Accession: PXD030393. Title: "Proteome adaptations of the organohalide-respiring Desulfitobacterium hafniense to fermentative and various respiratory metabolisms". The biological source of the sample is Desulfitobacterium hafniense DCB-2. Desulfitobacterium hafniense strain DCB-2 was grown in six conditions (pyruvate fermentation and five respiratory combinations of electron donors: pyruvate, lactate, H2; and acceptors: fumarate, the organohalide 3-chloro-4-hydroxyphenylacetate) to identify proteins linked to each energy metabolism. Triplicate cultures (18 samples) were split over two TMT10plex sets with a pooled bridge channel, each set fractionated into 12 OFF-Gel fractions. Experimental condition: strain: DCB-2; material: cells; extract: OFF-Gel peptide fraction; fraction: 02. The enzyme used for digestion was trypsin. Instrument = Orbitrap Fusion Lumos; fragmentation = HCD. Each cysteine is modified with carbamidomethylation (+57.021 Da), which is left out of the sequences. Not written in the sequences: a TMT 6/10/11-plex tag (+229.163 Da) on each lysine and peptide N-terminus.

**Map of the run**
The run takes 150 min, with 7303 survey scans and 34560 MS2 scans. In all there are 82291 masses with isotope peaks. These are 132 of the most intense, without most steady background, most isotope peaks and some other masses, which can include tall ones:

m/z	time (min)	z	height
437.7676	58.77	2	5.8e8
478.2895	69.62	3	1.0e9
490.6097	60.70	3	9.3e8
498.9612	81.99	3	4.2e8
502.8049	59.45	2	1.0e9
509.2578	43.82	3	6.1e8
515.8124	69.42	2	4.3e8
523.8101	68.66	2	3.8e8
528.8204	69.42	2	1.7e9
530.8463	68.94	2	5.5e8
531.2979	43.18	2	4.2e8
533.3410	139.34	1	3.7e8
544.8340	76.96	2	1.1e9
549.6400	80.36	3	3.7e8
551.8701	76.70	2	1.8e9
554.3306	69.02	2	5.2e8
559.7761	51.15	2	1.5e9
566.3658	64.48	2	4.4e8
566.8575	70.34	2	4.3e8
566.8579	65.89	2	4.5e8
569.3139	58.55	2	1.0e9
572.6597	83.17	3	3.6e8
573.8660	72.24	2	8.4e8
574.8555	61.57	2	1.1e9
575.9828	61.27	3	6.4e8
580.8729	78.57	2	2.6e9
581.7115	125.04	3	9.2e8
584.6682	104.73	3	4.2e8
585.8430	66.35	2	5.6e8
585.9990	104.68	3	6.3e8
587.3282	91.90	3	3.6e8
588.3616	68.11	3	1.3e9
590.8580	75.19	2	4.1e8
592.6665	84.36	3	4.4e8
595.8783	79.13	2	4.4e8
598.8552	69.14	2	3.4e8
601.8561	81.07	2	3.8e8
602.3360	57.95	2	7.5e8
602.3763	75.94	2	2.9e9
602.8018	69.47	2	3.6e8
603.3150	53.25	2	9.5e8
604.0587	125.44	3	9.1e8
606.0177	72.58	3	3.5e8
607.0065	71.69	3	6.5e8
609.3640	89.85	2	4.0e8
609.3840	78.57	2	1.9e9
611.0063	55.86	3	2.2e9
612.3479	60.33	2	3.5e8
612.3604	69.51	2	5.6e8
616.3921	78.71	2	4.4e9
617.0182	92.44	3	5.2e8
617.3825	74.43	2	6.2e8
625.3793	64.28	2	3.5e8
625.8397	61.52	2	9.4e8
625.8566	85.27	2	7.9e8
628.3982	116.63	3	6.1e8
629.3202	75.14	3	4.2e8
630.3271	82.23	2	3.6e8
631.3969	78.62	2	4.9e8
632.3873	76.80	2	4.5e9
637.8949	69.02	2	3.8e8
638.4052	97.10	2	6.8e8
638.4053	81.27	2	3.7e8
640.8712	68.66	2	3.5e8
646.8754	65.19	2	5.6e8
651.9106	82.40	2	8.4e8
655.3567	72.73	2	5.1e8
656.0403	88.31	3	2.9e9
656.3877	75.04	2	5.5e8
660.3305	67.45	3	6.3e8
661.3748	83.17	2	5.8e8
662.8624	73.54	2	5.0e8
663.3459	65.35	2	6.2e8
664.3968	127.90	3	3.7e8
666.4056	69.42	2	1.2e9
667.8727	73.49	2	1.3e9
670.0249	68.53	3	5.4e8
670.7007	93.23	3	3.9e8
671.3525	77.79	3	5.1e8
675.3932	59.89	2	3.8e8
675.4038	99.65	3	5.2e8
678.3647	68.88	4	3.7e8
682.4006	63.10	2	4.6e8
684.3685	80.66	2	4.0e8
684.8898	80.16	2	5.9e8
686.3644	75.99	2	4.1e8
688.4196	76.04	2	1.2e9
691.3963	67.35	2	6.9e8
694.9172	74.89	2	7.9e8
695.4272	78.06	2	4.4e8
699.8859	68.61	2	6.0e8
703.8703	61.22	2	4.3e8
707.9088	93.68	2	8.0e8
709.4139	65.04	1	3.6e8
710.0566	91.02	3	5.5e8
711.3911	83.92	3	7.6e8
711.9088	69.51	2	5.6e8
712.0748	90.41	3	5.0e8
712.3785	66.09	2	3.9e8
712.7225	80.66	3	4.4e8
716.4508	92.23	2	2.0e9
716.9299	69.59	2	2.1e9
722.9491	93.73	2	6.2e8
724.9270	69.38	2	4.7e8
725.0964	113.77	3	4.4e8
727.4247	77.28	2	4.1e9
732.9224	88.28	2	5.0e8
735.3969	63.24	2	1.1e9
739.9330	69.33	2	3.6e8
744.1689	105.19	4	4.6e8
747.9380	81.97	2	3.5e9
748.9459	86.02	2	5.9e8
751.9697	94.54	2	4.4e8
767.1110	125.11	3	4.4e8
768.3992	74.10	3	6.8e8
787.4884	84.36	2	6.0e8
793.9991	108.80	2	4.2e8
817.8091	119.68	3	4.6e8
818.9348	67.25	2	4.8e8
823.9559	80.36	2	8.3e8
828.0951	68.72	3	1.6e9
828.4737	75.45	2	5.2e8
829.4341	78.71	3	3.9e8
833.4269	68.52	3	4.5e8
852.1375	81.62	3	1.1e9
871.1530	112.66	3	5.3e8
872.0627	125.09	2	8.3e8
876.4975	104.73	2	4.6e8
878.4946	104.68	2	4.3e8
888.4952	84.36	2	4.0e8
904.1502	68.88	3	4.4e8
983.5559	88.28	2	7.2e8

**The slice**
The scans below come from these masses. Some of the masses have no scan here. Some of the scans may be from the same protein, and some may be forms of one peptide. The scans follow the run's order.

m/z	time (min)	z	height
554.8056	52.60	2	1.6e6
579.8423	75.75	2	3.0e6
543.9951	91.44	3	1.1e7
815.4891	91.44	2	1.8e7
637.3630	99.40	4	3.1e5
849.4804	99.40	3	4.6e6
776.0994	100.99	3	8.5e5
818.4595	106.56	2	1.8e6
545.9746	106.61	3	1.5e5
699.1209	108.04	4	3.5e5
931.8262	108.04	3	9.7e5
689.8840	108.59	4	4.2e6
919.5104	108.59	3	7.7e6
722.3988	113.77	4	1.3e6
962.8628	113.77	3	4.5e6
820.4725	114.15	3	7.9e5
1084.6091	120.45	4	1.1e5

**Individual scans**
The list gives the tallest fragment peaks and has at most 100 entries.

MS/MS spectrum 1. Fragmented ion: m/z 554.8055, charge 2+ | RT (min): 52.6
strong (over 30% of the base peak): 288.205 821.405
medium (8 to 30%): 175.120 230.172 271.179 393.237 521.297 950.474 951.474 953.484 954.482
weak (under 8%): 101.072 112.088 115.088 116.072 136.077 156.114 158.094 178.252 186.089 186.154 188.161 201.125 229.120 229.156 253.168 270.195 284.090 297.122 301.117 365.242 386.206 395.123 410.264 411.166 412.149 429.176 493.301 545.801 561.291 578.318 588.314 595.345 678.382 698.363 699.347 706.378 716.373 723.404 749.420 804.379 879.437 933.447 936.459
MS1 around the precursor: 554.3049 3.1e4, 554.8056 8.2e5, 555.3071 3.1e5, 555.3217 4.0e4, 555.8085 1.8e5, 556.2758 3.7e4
Best hit: YQGQDIR (very strong)
Protein: DegV family protein (Dhaf_2801, B8FXA6)
Ions assigned: 288.205 -> y(2) | 821.405 -> b(5) | 175.120 -> y(1) | 230.172 -> tag ion | 393.237 -> b(1) | 521.297 -> b(2) | 271.179 -> y(2)-NH3 | 706.378 -> b(4) | 578.318 -> b(3) | 158.094 -> y(1)-NH3 | 365.242 -> a(1) | 716.373 -> y(6) | 678.382 -> a(4) | 201.125 -> internal DI-CO | 804.379 -> b(5)-NH3 | 588.314 -> y(5) | 493.301 -> a(2) | 301.117 -> internal GQD | 699.347 -> y(6)-NH3 | 386.206 -> y(3)-NH3 | 270.195 -> y(2)-H2O | 136.077 -> imm Y | 561.291 -> b(3)-NH3 | 101.072 -> imm Q | 186.089 -> internal QG | 112.088 -> imm R-NH3 | 429.176 -> internal QGQD | 698.363 -> y(6)-H2O | 545.801 -> precursor-H2O^2 | 229.120 -> internal DI

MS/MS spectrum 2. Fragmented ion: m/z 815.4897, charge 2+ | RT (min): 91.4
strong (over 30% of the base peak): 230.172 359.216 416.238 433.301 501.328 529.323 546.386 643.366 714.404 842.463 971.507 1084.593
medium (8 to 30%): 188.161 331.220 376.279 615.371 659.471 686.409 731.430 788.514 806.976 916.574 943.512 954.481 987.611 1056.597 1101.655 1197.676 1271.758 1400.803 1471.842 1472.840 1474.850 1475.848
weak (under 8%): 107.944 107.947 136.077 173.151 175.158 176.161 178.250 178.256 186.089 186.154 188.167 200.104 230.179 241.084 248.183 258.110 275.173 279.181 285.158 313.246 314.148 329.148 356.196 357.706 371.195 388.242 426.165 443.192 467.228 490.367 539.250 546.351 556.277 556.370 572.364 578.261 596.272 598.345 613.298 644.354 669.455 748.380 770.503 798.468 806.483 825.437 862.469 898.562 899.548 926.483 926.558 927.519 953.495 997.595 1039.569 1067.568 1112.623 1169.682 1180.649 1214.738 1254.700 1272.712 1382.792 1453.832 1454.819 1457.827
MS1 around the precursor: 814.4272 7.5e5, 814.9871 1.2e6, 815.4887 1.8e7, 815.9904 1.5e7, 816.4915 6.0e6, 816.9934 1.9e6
Best hit: EGLNAQEILGK (very strong)
Protein: DegV family protein (Dhaf_2801, B8FXA6)
Ions assigned: 971.507 -> b(7) | 230.172 -> tag ion | 433.301 -> y(2) | 643.366 -> b(4) | 546.386 -> y(3) | 842.463 -> b(6) | 1084.593 -> b(8) | 416.238 -> b(2) | 359.216 -> b(1) | 714.404 -> b(5) | 501.328 -> a(3) | 529.323 -> b(3) | 659.471 -> y(4) | 943.512 -> a(7) | 788.514 -> y(5) | 376.279 -> y(1) | 1197.676 -> b(9) | 331.220 -> a(1) | 987.611 -> y(7) | 806.976 -> precursor-NH3^2 | 1101.655 -> y(8) | 916.574 -> y(6) | 686.409 -> a(5) | 1271.758 -> y(10) | 1056.597 -> a(8) | 615.371 -> a(4) | 954.481 -> b(7)-NH3 | 1254.700 -> b(10) | 899.548 -> y(6)-NH3 | 443.192 -> internal NAQE | 770.503 -> y(5)-H2O | 806.483 -> precursor-H2O^2 | 1067.568 -> b(8)-NH3 | 388.242 -> a(2) | 329.148 -> internal AQE | 258.110 -> internal QE | 1214.738 -> y(9) | 1169.682 -> a(9) | 356.196 -> internal GLNA | 285.158 -> internal GLN | 953.495 -> b(7)-H2O | 1180.649 -> b(9)-NH3 | 314.148 -> internal NAQ | 825.437 -> b(6)-NH3 | 371.195 -> internal QEI | 898.562 -> y(6)-H2O | 200.104 -> internal AQ | 186.089 -> internal NA

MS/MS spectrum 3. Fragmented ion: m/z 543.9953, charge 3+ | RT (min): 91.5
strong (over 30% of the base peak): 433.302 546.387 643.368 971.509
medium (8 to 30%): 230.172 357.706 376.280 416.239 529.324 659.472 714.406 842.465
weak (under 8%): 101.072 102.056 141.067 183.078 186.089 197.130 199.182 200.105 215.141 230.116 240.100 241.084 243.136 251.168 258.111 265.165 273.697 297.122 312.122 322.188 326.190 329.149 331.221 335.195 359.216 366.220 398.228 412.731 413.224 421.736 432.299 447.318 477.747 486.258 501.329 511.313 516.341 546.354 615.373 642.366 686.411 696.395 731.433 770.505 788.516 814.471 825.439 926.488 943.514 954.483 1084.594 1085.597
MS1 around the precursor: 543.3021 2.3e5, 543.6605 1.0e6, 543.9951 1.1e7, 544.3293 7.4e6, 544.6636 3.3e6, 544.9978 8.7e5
Same neutral mass as scan 2, at another charge and at about the same time. Recurring here: scan 2's b(6), b(7), b(8), y(1), y(2), y(3), y(4) and y(5).
Best hit: EGLNAQEILGK (very strong)
Protein: DegV family protein (Dhaf_2801, B8FXA6)
Ions assigned: 433.302 -> y(2) | 643.368 -> b(4) | 546.387 -> y(3) | 971.509 -> b(7) | 714.406 -> b(5) | 529.324 -> b(3) | 842.465 -> b(6) | 376.280 -> y(1) | 416.239 -> b(2) | 230.172 -> tag ion | 659.472 -> y(4) | 788.516 -> y(5) | 686.411 -> a(5) | 943.514 -> a(7) | 258.111 -> internal QE | 501.329 -> a(3) | 200.105 -> internal AQ | 359.216 -> b(1) | 615.373 -> a(4) | 814.471 -> a(6) | 954.483 -> b(7)-NH3 | 101.072 -> imm Q | 102.056 -> imm E | 215.141 -> internal EI-CO | 186.089 -> internal NA | 240.100 -> internal QE-H2O | 1085.597 -> b(8)+i | 1084.594 -> b(8) | 770.505 -> y(5)-H2O | 825.439 -> b(6)-NH3 | 329.149 -> internal AQE | 696.395 -> b(5)-H2O | 230.116 -> internal QE-CO | 511.313 -> b(3)-H2O | 331.221 -> a(1) | 273.697 -> y(3)^2 | 398.228 -> b(2)-H2O | 243.136 -> internal EI

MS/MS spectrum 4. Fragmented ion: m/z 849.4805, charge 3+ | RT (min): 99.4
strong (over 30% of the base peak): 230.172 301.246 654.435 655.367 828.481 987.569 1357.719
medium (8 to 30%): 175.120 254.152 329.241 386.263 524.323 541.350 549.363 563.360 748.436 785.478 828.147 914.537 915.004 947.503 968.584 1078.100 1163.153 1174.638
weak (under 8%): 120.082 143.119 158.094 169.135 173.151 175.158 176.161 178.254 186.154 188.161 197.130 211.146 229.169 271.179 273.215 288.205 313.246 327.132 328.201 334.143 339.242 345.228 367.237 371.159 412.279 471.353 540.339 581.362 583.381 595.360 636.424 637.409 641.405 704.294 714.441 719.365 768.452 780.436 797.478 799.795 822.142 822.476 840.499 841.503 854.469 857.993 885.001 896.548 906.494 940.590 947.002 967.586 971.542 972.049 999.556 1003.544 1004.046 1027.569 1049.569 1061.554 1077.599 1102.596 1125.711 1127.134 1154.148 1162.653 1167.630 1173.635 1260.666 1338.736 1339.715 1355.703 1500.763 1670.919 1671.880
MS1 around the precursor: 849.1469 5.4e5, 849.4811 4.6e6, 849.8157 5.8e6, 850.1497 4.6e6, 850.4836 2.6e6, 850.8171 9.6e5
Best hit: VM[Oxidation]QDLKPSADFADLPVGIR (very strong)
Protein: Ig domain protein group 2 domain protein (Dhaf_4728, B8FYX1)
Ions assigned: 654.435 -> y(6) | 230.172 -> tag ion | 1357.719 -> y(13) | 301.246 -> a(1) | 828.481 -> precursor-CH4SO^3+i | 655.367 -> b(4)-CH4SO | 987.569 -> y(9) | 175.120 -> y(1) | 329.241 -> b(1) | 541.350 -> y(5) | 828.147 -> precursor-CH4SO^3 | 524.323 -> y(5)-NH3 | 914.537 -> y(15)^2 | 947.503 -> b(13)^2+i | 1174.638 -> y(11)+i | 254.152 -> internal PVG | 412.279 -> b(2)-CH4SO | 972.049 -> y(16)^2 | 371.159 -> internal PSAD | 768.452 -> b(5)-CH4SO | 947.002 -> b(13)^2 | 857.993 -> y(14)^2 | 328.201 -> y(3)-NH3 | 1102.596 -> y(10) | 719.365 -> b(4) | 1173.635 -> y(11) | 169.135 -> internal PV-CO | 1260.666 -> y(12) | 595.360 -> b(6)^2 | 637.409 -> y(6)-NH3 | 367.237 -> internal LPVG | 471.353 -> internal LK | 158.094 -> y(1)-NH3 | 345.228 -> y(3) | 540.339 -> b(3)-CH4SO | 780.436 -> b(10)^2 | 197.130 -> internal PV | 840.499 -> y(8) | 1339.715 -> y(13)-H2O | 334.143 -> internal ADF | 1125.711 -> b(6)-CH4SO | 1027.569 -> y(17)-NH3^2 | 1004.046 -> b(14)^2+i | 211.146 -> internal LP | 288.205 -> y(2) | 120.082 -> imm F | 714.441 -> internal QDLK | 271.179 -> y(5)^2 | 1003.544 -> b(14)^2

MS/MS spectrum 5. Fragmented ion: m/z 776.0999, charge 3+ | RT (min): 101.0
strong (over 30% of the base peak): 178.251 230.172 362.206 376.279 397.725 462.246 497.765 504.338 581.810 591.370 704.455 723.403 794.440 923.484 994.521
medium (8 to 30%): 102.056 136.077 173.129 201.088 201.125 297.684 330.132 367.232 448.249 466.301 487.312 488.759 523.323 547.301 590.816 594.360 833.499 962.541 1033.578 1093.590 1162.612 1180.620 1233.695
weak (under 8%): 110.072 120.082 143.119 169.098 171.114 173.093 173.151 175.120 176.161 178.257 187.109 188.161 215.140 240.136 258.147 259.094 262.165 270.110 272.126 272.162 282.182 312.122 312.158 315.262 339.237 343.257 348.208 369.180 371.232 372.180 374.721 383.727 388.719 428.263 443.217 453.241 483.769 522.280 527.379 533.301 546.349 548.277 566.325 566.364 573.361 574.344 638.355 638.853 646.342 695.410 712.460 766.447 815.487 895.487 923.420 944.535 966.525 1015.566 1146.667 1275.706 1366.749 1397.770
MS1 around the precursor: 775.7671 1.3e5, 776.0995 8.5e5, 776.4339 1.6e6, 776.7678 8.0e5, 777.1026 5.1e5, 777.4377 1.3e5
Best hit: HVGAEAEAVSIAEELSQK (very strong)
Protein: DegV family protein (Dhaf_2801, B8FXA6)
Ions assigned: 462.246 -> b(7)^2 | 497.765 -> b(8)^2 | 591.370 -> y(3) | 397.725 -> b(6)^2 | 230.172 -> tag ion | 376.279 -> y(1) | 362.206 -> b(5)^2 | 994.521 -> b(8) | 723.403 -> b(5) | 923.484 -> b(7) | 504.338 -> y(2) | 581.810 -> b(10)-H2O^2 | 704.455 -> y(4) | 794.440 -> b(6) | 201.088 -> internal AE | 367.232 -> b(1) | 1033.578 -> y(7) | 1162.612 -> b(10)-H2O | 962.541 -> y(6) | 466.301 -> b(2) | 594.360 -> b(4) | 833.499 -> y(5) | 1093.590 -> b(9) | 523.323 -> b(3) | 487.312 -> y(2)-NH3 | 590.816 -> b(10)^2 | 297.684 -> b(4)^2 | 330.132 -> internal EAE | 547.301 -> b(9)^2 | 173.129 -> internal SI-CO | 201.125 -> internal SI | 1233.695 -> y(9) | 1180.620 -> b(10) | 102.056 -> imm E | 488.759 -> b(8)-H2O^2 | 272.126 -> internal AEA | 262.165 -> b(3)^2 | 895.487 -> a(7) | 240.136 -> internal AVS-H2O | 259.094 -> internal EE | 173.093 -> internal AE-CO | 453.241 -> b(7)-H2O^2 | 1146.667 -> y(8) | 339.237 -> a(1) | 695.410 -> a(5) | 815.487 -> y(5)-H2O | 944.535 -> y(6)-H2O | 574.344 -> y(3)-NH3 | 566.364 -> a(4) | 258.147 -> internal AVS | 573.361 -> y(3)-H2O | 110.072 -> imm H | 169.098 -> internal VS-H2O | 272.162 -> internal SIA | 638.853 -> b(11)-H2O^2+i | 312.122 -> internal EAE-H2O | 388.719 -> b(6)-H2O^2 | 143.119 -> internal AV-CO | 966.525 -> a(8) | 372.180 -> internal EEL | 187.109 -> internal VS | 1015.566 -> y(7)-H2O | 766.447 -> a(6) | 1275.706 -> b(11)-H2O | 638.355 -> b(11)-H2O^2 | 171.114 -> internal AV | 371.232 -> internal AVSI | 443.217 -> internal IAEE

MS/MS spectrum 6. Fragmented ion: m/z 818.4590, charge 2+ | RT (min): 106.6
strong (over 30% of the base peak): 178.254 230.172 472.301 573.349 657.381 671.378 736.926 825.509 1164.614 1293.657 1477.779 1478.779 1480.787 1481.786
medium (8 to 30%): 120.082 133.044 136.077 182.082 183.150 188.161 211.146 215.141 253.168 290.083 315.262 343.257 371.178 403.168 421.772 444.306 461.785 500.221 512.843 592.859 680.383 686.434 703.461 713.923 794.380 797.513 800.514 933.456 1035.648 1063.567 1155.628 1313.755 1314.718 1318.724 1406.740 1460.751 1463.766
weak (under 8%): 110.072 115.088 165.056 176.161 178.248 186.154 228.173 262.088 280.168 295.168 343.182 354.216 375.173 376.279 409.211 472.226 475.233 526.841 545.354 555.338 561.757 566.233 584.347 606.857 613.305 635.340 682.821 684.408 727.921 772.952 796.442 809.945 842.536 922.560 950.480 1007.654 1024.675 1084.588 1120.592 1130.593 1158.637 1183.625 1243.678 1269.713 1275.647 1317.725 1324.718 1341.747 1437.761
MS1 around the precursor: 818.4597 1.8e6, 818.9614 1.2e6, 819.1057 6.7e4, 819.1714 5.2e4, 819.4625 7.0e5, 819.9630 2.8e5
Best hit: LETLRPLCELY (very strong)
Protein: DegV family protein (Dhaf_2801, B8FXA6)
Ions assigned: 825.509 -> b(5)-NH3 | 230.172 -> tag ion | 573.349 -> b(3) | 1293.657 -> y(10) | 1164.614 -> y(9) | 472.301 -> b(2) | 671.378 -> b(9)^2 | 343.257 -> b(1) | 1035.648 -> b(7)-NH3 | 315.262 -> a(1) | 461.785 -> b(6)-NH3^2 | 686.434 -> b(4) | 500.221 -> internal PLCE | 371.178 -> internal PLC | 1063.567 -> y(8) | 403.168 -> internal LCE | 933.456 -> y(7)-NH3 | 794.380 -> y(6) | 133.044 -> imm C(cam) | 421.772 -> b(5)^2 | 136.077 -> imm Y | 1313.755 -> a(9) | 444.306 -> a(2) | 182.082 -> y(1) | 1341.747 -> b(9) | 950.480 -> y(7) | 613.305 -> internal PLCEL | 1324.718 -> b(9)-NH3 | 555.338 -> b(3)-H2O | 727.921 -> b(10)^2 | 295.168 -> y(2) | 1275.647 -> y(10)-H2O | 922.560 -> b(6)-NH3 | 545.354 -> a(3) | 526.841 -> b(7)^2 | 606.857 -> b(8)^2 | 566.233 -> y(4)-H2O | 809.945 -> precursor-NH3^2 | 842.536 -> b(5)

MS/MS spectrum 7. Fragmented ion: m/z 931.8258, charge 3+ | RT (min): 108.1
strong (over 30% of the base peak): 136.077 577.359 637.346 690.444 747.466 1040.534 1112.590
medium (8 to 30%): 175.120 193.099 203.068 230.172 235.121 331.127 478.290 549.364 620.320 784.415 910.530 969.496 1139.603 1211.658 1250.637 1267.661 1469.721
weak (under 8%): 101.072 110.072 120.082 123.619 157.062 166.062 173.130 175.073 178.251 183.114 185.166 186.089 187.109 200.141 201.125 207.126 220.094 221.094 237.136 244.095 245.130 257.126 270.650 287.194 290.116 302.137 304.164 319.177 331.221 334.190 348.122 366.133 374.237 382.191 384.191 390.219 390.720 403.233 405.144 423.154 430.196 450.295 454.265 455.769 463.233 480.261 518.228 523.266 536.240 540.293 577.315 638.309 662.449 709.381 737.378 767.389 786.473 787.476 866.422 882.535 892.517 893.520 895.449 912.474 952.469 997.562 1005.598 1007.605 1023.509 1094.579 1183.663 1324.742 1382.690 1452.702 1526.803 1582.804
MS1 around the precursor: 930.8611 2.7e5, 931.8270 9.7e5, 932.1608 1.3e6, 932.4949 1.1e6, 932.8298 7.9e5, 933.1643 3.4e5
Best hit: TFVIGYSDVISDQVAGQFPHVER (very strong)
Protein: Ig domain protein group 2 domain protein (Dhaf_4728, B8FYX1)
Ions assigned: 1112.590 -> b(8) | 577.359 -> b(3) | 747.466 -> b(5) | 1040.534 -> y(9) | 690.444 -> b(4) | 637.346 -> y(5) | 136.077 -> imm Y | 969.496 -> y(8) | 1211.658 -> b(9) | 235.121 -> internal PH | 478.290 -> b(2) | 1139.603 -> y(10) | 910.530 -> b(6) | 1469.721 -> y(13) | 784.415 -> y(6) | 620.320 -> y(5)-NH3 | 175.120 -> y(1) | 549.364 -> a(3) | 1267.661 -> y(11) | 193.099 -> internal GY-CO | 230.172 -> tag ion | 1250.637 -> y(11)-NH3 | 203.068 -> internal SD | 331.127 -> internal SDQ | 997.562 -> b(7) | 882.535 -> a(6) | 331.221 -> b(1) | 1382.690 -> y(12) | 304.164 -> y(2) | 1324.742 -> b(10) | 540.293 -> y(4) | 423.154 -> internal GYSD | 403.233 -> y(3) | 244.095 -> internal DQ | 201.125 -> internal IS | 463.233 -> internal PHVE | 101.072 -> imm Q | 662.449 -> a(4) | 334.190 -> internal PHV | 221.094 -> internal GY | 1183.663 -> a(9) | 257.126 -> internal AGQ | 1582.804 -> y(14) | 207.126 -> internal PH-CO | 1094.579 -> b(8)-H2O | 1023.509 -> y(9)-NH3 | 1526.803 -> b(12) | 186.089 -> internal GQ | 110.072 -> imm H | 450.295 -> a(2) | 237.136 -> internal HV | 912.474 -> y(7) | 952.469 -> y(8)-NH3 | 183.114 -> internal IS-H2O | 767.389 -> y(6)-NH3 | 302.137 -> internal SDV | 523.266 -> y(4)-NH3 | 366.133 -> internal YSD | 348.122 -> internal YSD-H2O | 270.650 -> y(4)^2 | 1452.702 -> y(13)-NH3 | 175.073 -> internal SD-CO | 892.517 -> b(6)-H2O | 382.191 -> internal FPH | 430.196 -> internal SDQV | 120.082 -> imm F | 895.449 -> y(7)-NH3 | 319.177 -> y(5)^2 | 173.130 -> internal IS-CO | 245.130 -> internal FP

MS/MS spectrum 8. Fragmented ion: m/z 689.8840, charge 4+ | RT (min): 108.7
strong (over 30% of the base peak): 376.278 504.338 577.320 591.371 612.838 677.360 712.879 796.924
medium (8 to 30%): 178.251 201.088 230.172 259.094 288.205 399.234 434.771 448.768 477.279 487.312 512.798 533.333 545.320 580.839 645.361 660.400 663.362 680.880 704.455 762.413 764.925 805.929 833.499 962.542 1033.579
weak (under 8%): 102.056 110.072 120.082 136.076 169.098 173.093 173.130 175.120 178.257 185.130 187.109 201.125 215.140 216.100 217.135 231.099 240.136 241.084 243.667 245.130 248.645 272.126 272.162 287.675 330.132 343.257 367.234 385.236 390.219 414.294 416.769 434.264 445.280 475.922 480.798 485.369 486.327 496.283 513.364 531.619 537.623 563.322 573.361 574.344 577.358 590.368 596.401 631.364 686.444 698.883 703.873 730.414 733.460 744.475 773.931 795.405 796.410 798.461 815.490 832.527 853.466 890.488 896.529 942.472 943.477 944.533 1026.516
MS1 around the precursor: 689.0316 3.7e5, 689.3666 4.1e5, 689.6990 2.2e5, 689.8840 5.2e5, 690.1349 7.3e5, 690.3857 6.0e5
Against scan 5, this peptide measures about 430.23 Da heavier. The peaks in common include that scan's y(1), y(2), y(3), y(4), y(5), y(6) and y(7). Moved by the same mass, divided by the ion's charge: scan 5's b(2) to 896.529 (b(6) here), b(3)^2 to 477.279 (b(7)^2 here), b(4)^2 to 512.798 (b(8)^2 here), b(5)^2 to 577.320 (b(9)^2 here), b(6)^2 to 612.838 (b(10)^2 here).
Best hit: IAVM[Oxidation]HVGAEAEAVSIAEELSQK (very strong)
Protein: DegV family protein (Dhaf_2801, B8FXA6)
Ions assigned: 712.879 -> b(12)^2 | 677.360 -> b(11)^2 | 591.371 -> y(3) | 796.924 -> b(14)-H2O^2 | 376.278 -> y(1) | 504.338 -> y(2) | 612.838 -> b(10)^2 | 577.320 -> b(9)^2 | 704.455 -> y(4) | 230.172 -> tag ion | 762.413 -> b(13)^2 | 805.929 -> b(14)^2 | 201.088 -> internal AE | 512.798 -> b(8)^2 | 962.542 -> y(6) | 833.499 -> y(5) | 399.234 -> b(5)^2 | 660.400 -> b(4) | 487.312 -> y(2)-NH3 | 1033.579 -> y(7) | 448.768 -> b(6)^2 | 477.279 -> b(7)^2 | 259.094 -> internal EE | 513.364 -> b(3) | 110.072 -> imm H | 102.056 -> imm E | 201.125 -> internal SI | 173.093 -> internal AE-CO | 173.130 -> internal SI-CO | 896.529 -> b(6) | 853.466 -> b(15)-H2O^2 | 815.490 -> y(5)-H2O | 241.084 -> internal EE-H2O | 574.344 -> y(3)-NH3 | 330.132 -> internal EAE | 596.401 -> b(4)-CH4SO | 703.873 -> b(12)-H2O^2 | 733.460 -> b(5)-CH4SO | 573.361 -> y(3)-H2O | 414.294 -> b(2) | 343.257 -> b(1) | 832.527 -> b(6)-CH4SO | 231.099 -> internal EE-CO | 272.126 -> internal AEA | 216.100 -> internal SQ | 944.533 -> y(6)-H2O | 185.130 -> internal IA | 485.369 -> a(3) | 686.444 -> y(4)-H2O | 187.109 -> internal VS | 287.675 -> y(3)-NH3^2 | 169.098 -> internal VS-H2O | 272.162 -> internal SIA | 486.327 -> y(2)-H2O

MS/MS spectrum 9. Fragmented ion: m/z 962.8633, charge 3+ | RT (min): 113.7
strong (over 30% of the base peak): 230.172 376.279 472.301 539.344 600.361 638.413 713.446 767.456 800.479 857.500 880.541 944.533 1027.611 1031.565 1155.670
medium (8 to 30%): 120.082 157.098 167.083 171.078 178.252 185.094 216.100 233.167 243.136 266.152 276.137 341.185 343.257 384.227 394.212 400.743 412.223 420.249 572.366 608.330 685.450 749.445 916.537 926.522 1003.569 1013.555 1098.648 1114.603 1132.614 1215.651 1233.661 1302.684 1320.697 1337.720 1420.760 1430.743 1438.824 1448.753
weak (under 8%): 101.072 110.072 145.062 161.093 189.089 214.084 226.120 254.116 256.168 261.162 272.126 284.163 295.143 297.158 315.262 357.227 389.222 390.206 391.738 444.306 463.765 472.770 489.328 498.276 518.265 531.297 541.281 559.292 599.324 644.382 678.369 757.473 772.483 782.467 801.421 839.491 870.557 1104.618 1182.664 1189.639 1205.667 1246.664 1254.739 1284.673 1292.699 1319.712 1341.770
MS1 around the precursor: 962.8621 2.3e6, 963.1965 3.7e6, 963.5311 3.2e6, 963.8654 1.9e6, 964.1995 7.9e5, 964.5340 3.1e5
Best hit: LEQLSGSSTTSQPSVGAFLEVYK (very strong)
Protein: DegV family protein (Dhaf_2801, B8FXA6)
Ions assigned: 539.344 -> y(2) | 600.361 -> b(3) | 713.446 -> b(4) | 767.456 -> y(4) | 638.413 -> y(3) | 376.279 -> y(1) | 944.533 -> b(7) | 800.479 -> b(5) | 880.541 -> y(5) | 1155.670 -> y(8) | 230.172 -> tag ion | 857.500 -> b(6) | 1031.565 -> b(8) | 1027.611 -> y(6) | 472.301 -> b(2) | 1448.753 -> b(12) | 1438.824 -> y(11) | 185.094 -> internal PS | 167.083 -> internal PS-H2O | 1013.555 -> b(8)-H2O | 1132.614 -> b(9) | 1114.603 -> b(9)-H2O | 343.257 -> b(1) | 1233.661 -> b(10) | 1302.684 -> b(11)-H2O | 916.537 -> a(7) | 266.152 -> internal PSV-H2O | 1320.697 -> b(11) | 926.522 -> b(7)-H2O | 120.082 -> imm F | 685.450 -> a(4) | 157.098 -> internal VG | 1430.743 -> b(12)-H2O | 276.137 -> internal GAF | 1098.648 -> y(7) | 171.078 -> internal ST-H2O | 1215.651 -> b(10)-H2O | 341.185 -> internal PSVG | 1420.760 -> a(12) | 412.223 -> internal QPSV | 1003.569 -> a(8) | 384.227 -> y(4)^2 | 572.366 -> a(3) | 749.445 -> y(4)-H2O | 233.167 -> internal FL-CO | 216.100 -> internal SQ | 243.136 -> internal LE | 559.292 -> internal PSVGAF | 1104.618 -> a(9) | 839.491 -> b(6)-H2O | 315.262 -> a(1) | 1292.699 -> a(11) | 782.467 -> b(5)-H2O | 1254.739 -> y(9) | 444.306 -> a(2) | 284.163 -> internal PSV | 261.162 -> internal FL | 189.089 -> internal ST | 389.222 -> internal GAFL | 1341.770 -> y(10) | 390.206 -> internal FLE | 101.072 -> imm Q | 772.483 -> a(5) | 226.120 -> internal QP | 145.062 -> internal SG | 161.093 -> internal ST-CO | 1205.667 -> a(10)

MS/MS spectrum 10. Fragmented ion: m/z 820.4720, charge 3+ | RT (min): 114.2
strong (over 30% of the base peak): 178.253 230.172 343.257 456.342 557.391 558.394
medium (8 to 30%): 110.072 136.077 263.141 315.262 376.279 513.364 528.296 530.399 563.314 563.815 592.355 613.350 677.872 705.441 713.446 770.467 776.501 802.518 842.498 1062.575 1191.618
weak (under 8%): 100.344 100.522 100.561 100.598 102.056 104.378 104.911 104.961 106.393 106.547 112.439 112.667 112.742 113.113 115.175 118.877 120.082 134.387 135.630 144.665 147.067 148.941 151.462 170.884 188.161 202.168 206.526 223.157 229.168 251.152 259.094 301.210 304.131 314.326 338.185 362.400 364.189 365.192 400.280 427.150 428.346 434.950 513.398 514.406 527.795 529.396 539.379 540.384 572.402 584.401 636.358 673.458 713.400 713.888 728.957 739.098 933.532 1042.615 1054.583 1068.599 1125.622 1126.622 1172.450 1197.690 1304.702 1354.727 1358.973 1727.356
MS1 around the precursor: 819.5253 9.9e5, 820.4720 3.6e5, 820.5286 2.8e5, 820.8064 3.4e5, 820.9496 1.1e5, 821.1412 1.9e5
Best hit: AVLAEGYEEIISIHLSEK (very strong)
Protein: DegV family protein (Dhaf_2801, B8FXA6)
Ions assigned: 230.172 -> tag ion | 770.467 -> b(6) | 1191.618 -> b(9) | 513.364 -> b(3) | 592.355 -> y(3) | 705.441 -> y(4) | 136.077 -> imm Y | 713.446 -> b(5) | 1062.575 -> b(8) | 376.279 -> y(1) | 110.072 -> imm H | 842.498 -> y(5) | 933.532 -> b(7) | 1042.615 -> y(7) | 400.280 -> b(2) | 584.401 -> b(4) | 1304.702 -> b(10) | 301.210 -> b(1) | 338.185 -> internal SIH | 102.056 -> imm E

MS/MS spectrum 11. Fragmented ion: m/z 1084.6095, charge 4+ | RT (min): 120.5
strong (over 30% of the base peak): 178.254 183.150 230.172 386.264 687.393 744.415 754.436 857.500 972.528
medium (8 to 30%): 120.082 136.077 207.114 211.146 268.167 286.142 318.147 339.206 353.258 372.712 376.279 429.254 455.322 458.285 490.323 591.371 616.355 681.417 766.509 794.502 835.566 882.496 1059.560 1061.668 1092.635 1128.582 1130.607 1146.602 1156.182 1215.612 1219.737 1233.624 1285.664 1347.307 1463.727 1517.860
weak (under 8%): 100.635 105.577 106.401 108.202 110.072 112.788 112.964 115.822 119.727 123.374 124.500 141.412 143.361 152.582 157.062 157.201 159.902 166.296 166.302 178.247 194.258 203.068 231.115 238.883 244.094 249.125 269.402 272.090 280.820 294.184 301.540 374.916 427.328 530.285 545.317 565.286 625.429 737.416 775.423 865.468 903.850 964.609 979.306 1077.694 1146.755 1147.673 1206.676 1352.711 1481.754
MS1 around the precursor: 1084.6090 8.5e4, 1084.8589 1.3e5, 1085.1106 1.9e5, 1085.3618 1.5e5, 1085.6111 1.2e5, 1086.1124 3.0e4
Best hit: LDSAAGIDSSSFTYPIGIPKPELPLTNPIQYTNK (very strong)
Protein: Ig domain protein group 2 domain protein (Dhaf_4728, B8FYX1)
Ions assigned: 744.415 -> b(6) | 230.172 -> tag ion | 687.393 -> b(5) | 972.528 -> b(8) | 857.500 -> b(7) | 754.436 -> y(4) | 183.150 -> internal PI-CO | 268.167 -> internal PIG | 120.082 -> imm F | 616.355 -> b(4) | 591.371 -> y(3) | 794.502 -> internal PKPEL | 1092.635 -> y(7) | 882.496 -> y(5) | 835.566 -> internal PIGIPK | 136.077 -> imm Y | 455.322 -> internal PK | 490.323 -> y(2) | 376.279 -> y(1) | 1059.560 -> b(9) | 1215.612 -> b(11)-H2O | 1463.727 -> b(13)-H2O | 1156.182 -> y(16)^2 | 458.285 -> b(2) | 211.146 -> internal PI | 286.142 -> internal GID | 1128.582 -> b(10)-H2O | 1517.860 -> y(11) | 1233.624 -> b(11) | 681.417 -> internal PKPE | 1146.602 -> b(10) | 339.206 -> internal PIQ | 1481.754 -> b(13) | 625.429 -> internal GIPK | 545.317 -> b(3) | 865.468 -> y(5)-NH3 | 427.328 -> internal PK-CO | 1147.673 -> y(16)-NH3^2 | 203.068 -> internal DS | 231.115 -> internal FT-H2O | 1206.676 -> y(8) | 737.416 -> y(4)-NH3 | 249.125 -> internal FT

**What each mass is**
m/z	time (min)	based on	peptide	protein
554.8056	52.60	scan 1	YQGQDIR	DegV family protein (B8FXA6)
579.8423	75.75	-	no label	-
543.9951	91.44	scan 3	EGLNAQEILGK	DegV family protein (B8FXA6)
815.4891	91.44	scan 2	EGLNAQEILGK	DegV family protein (B8FXA6)
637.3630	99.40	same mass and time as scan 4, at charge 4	VM[Oxidation]QDLKPSADFADLPVGIR	Ig domain protein group 2 domain protein (B8FYX1)
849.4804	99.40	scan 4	VM[Oxidation]QDLKPSADFADLPVGIR	Ig domain protein group 2 domain protein (B8FYX1)
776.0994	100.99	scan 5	HVGAEAEAVSIAEELSQK	DegV family protein (B8FXA6)
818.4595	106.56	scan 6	LETLRPLCELY	DegV family protein (B8FXA6)
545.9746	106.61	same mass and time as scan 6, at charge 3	LETLRPLCELY	DegV family protein (B8FXA6)
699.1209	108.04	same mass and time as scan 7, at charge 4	TFVIGYSDVISDQVAGQFPHVER	Ig domain protein group 2 domain protein (B8FYX1)
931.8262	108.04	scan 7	TFVIGYSDVISDQVAGQFPHVER	Ig domain protein group 2 domain protein (B8FYX1)
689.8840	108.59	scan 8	IAVM[Oxidation]HVGAEAEAVSIAEELSQK	DegV family protein (B8FXA6)
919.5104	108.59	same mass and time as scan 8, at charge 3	IAVM[Oxidation]HVGAEAEAVSIAEELSQK	DegV family protein (B8FXA6)
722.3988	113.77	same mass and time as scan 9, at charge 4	LEQLSGSSTTSQPSVGAFLEVYK	DegV family protein (B8FXA6)
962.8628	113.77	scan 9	LEQLSGSSTTSQPSVGAFLEVYK	DegV family protein (B8FXA6)
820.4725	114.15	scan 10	AVLAEGYEEIISIHLSEK	DegV family protein (B8FXA6)
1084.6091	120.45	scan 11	LDSAAGIDSSSFTYPIGIPKPELPLTNPIQYTNK	Ig domain protein group 2 domain protein (B8FYX1)

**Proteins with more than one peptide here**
- Scans 1, 2, 3, 5, 6, 8, 9 and 10: 7 peptides of DegV family protein (Dhaf_2801, B8FXA6). These scans cover residues 52-92, 137-158 and 230-258 of its 284 residues.
- Scans 4, 7 and 11: 3 peptides of Ig domain protein group 2 domain protein (Dhaf_4728, B8FYX1). These scans cover residues 208-230, 319-337 and 508-541 of its 640 residues.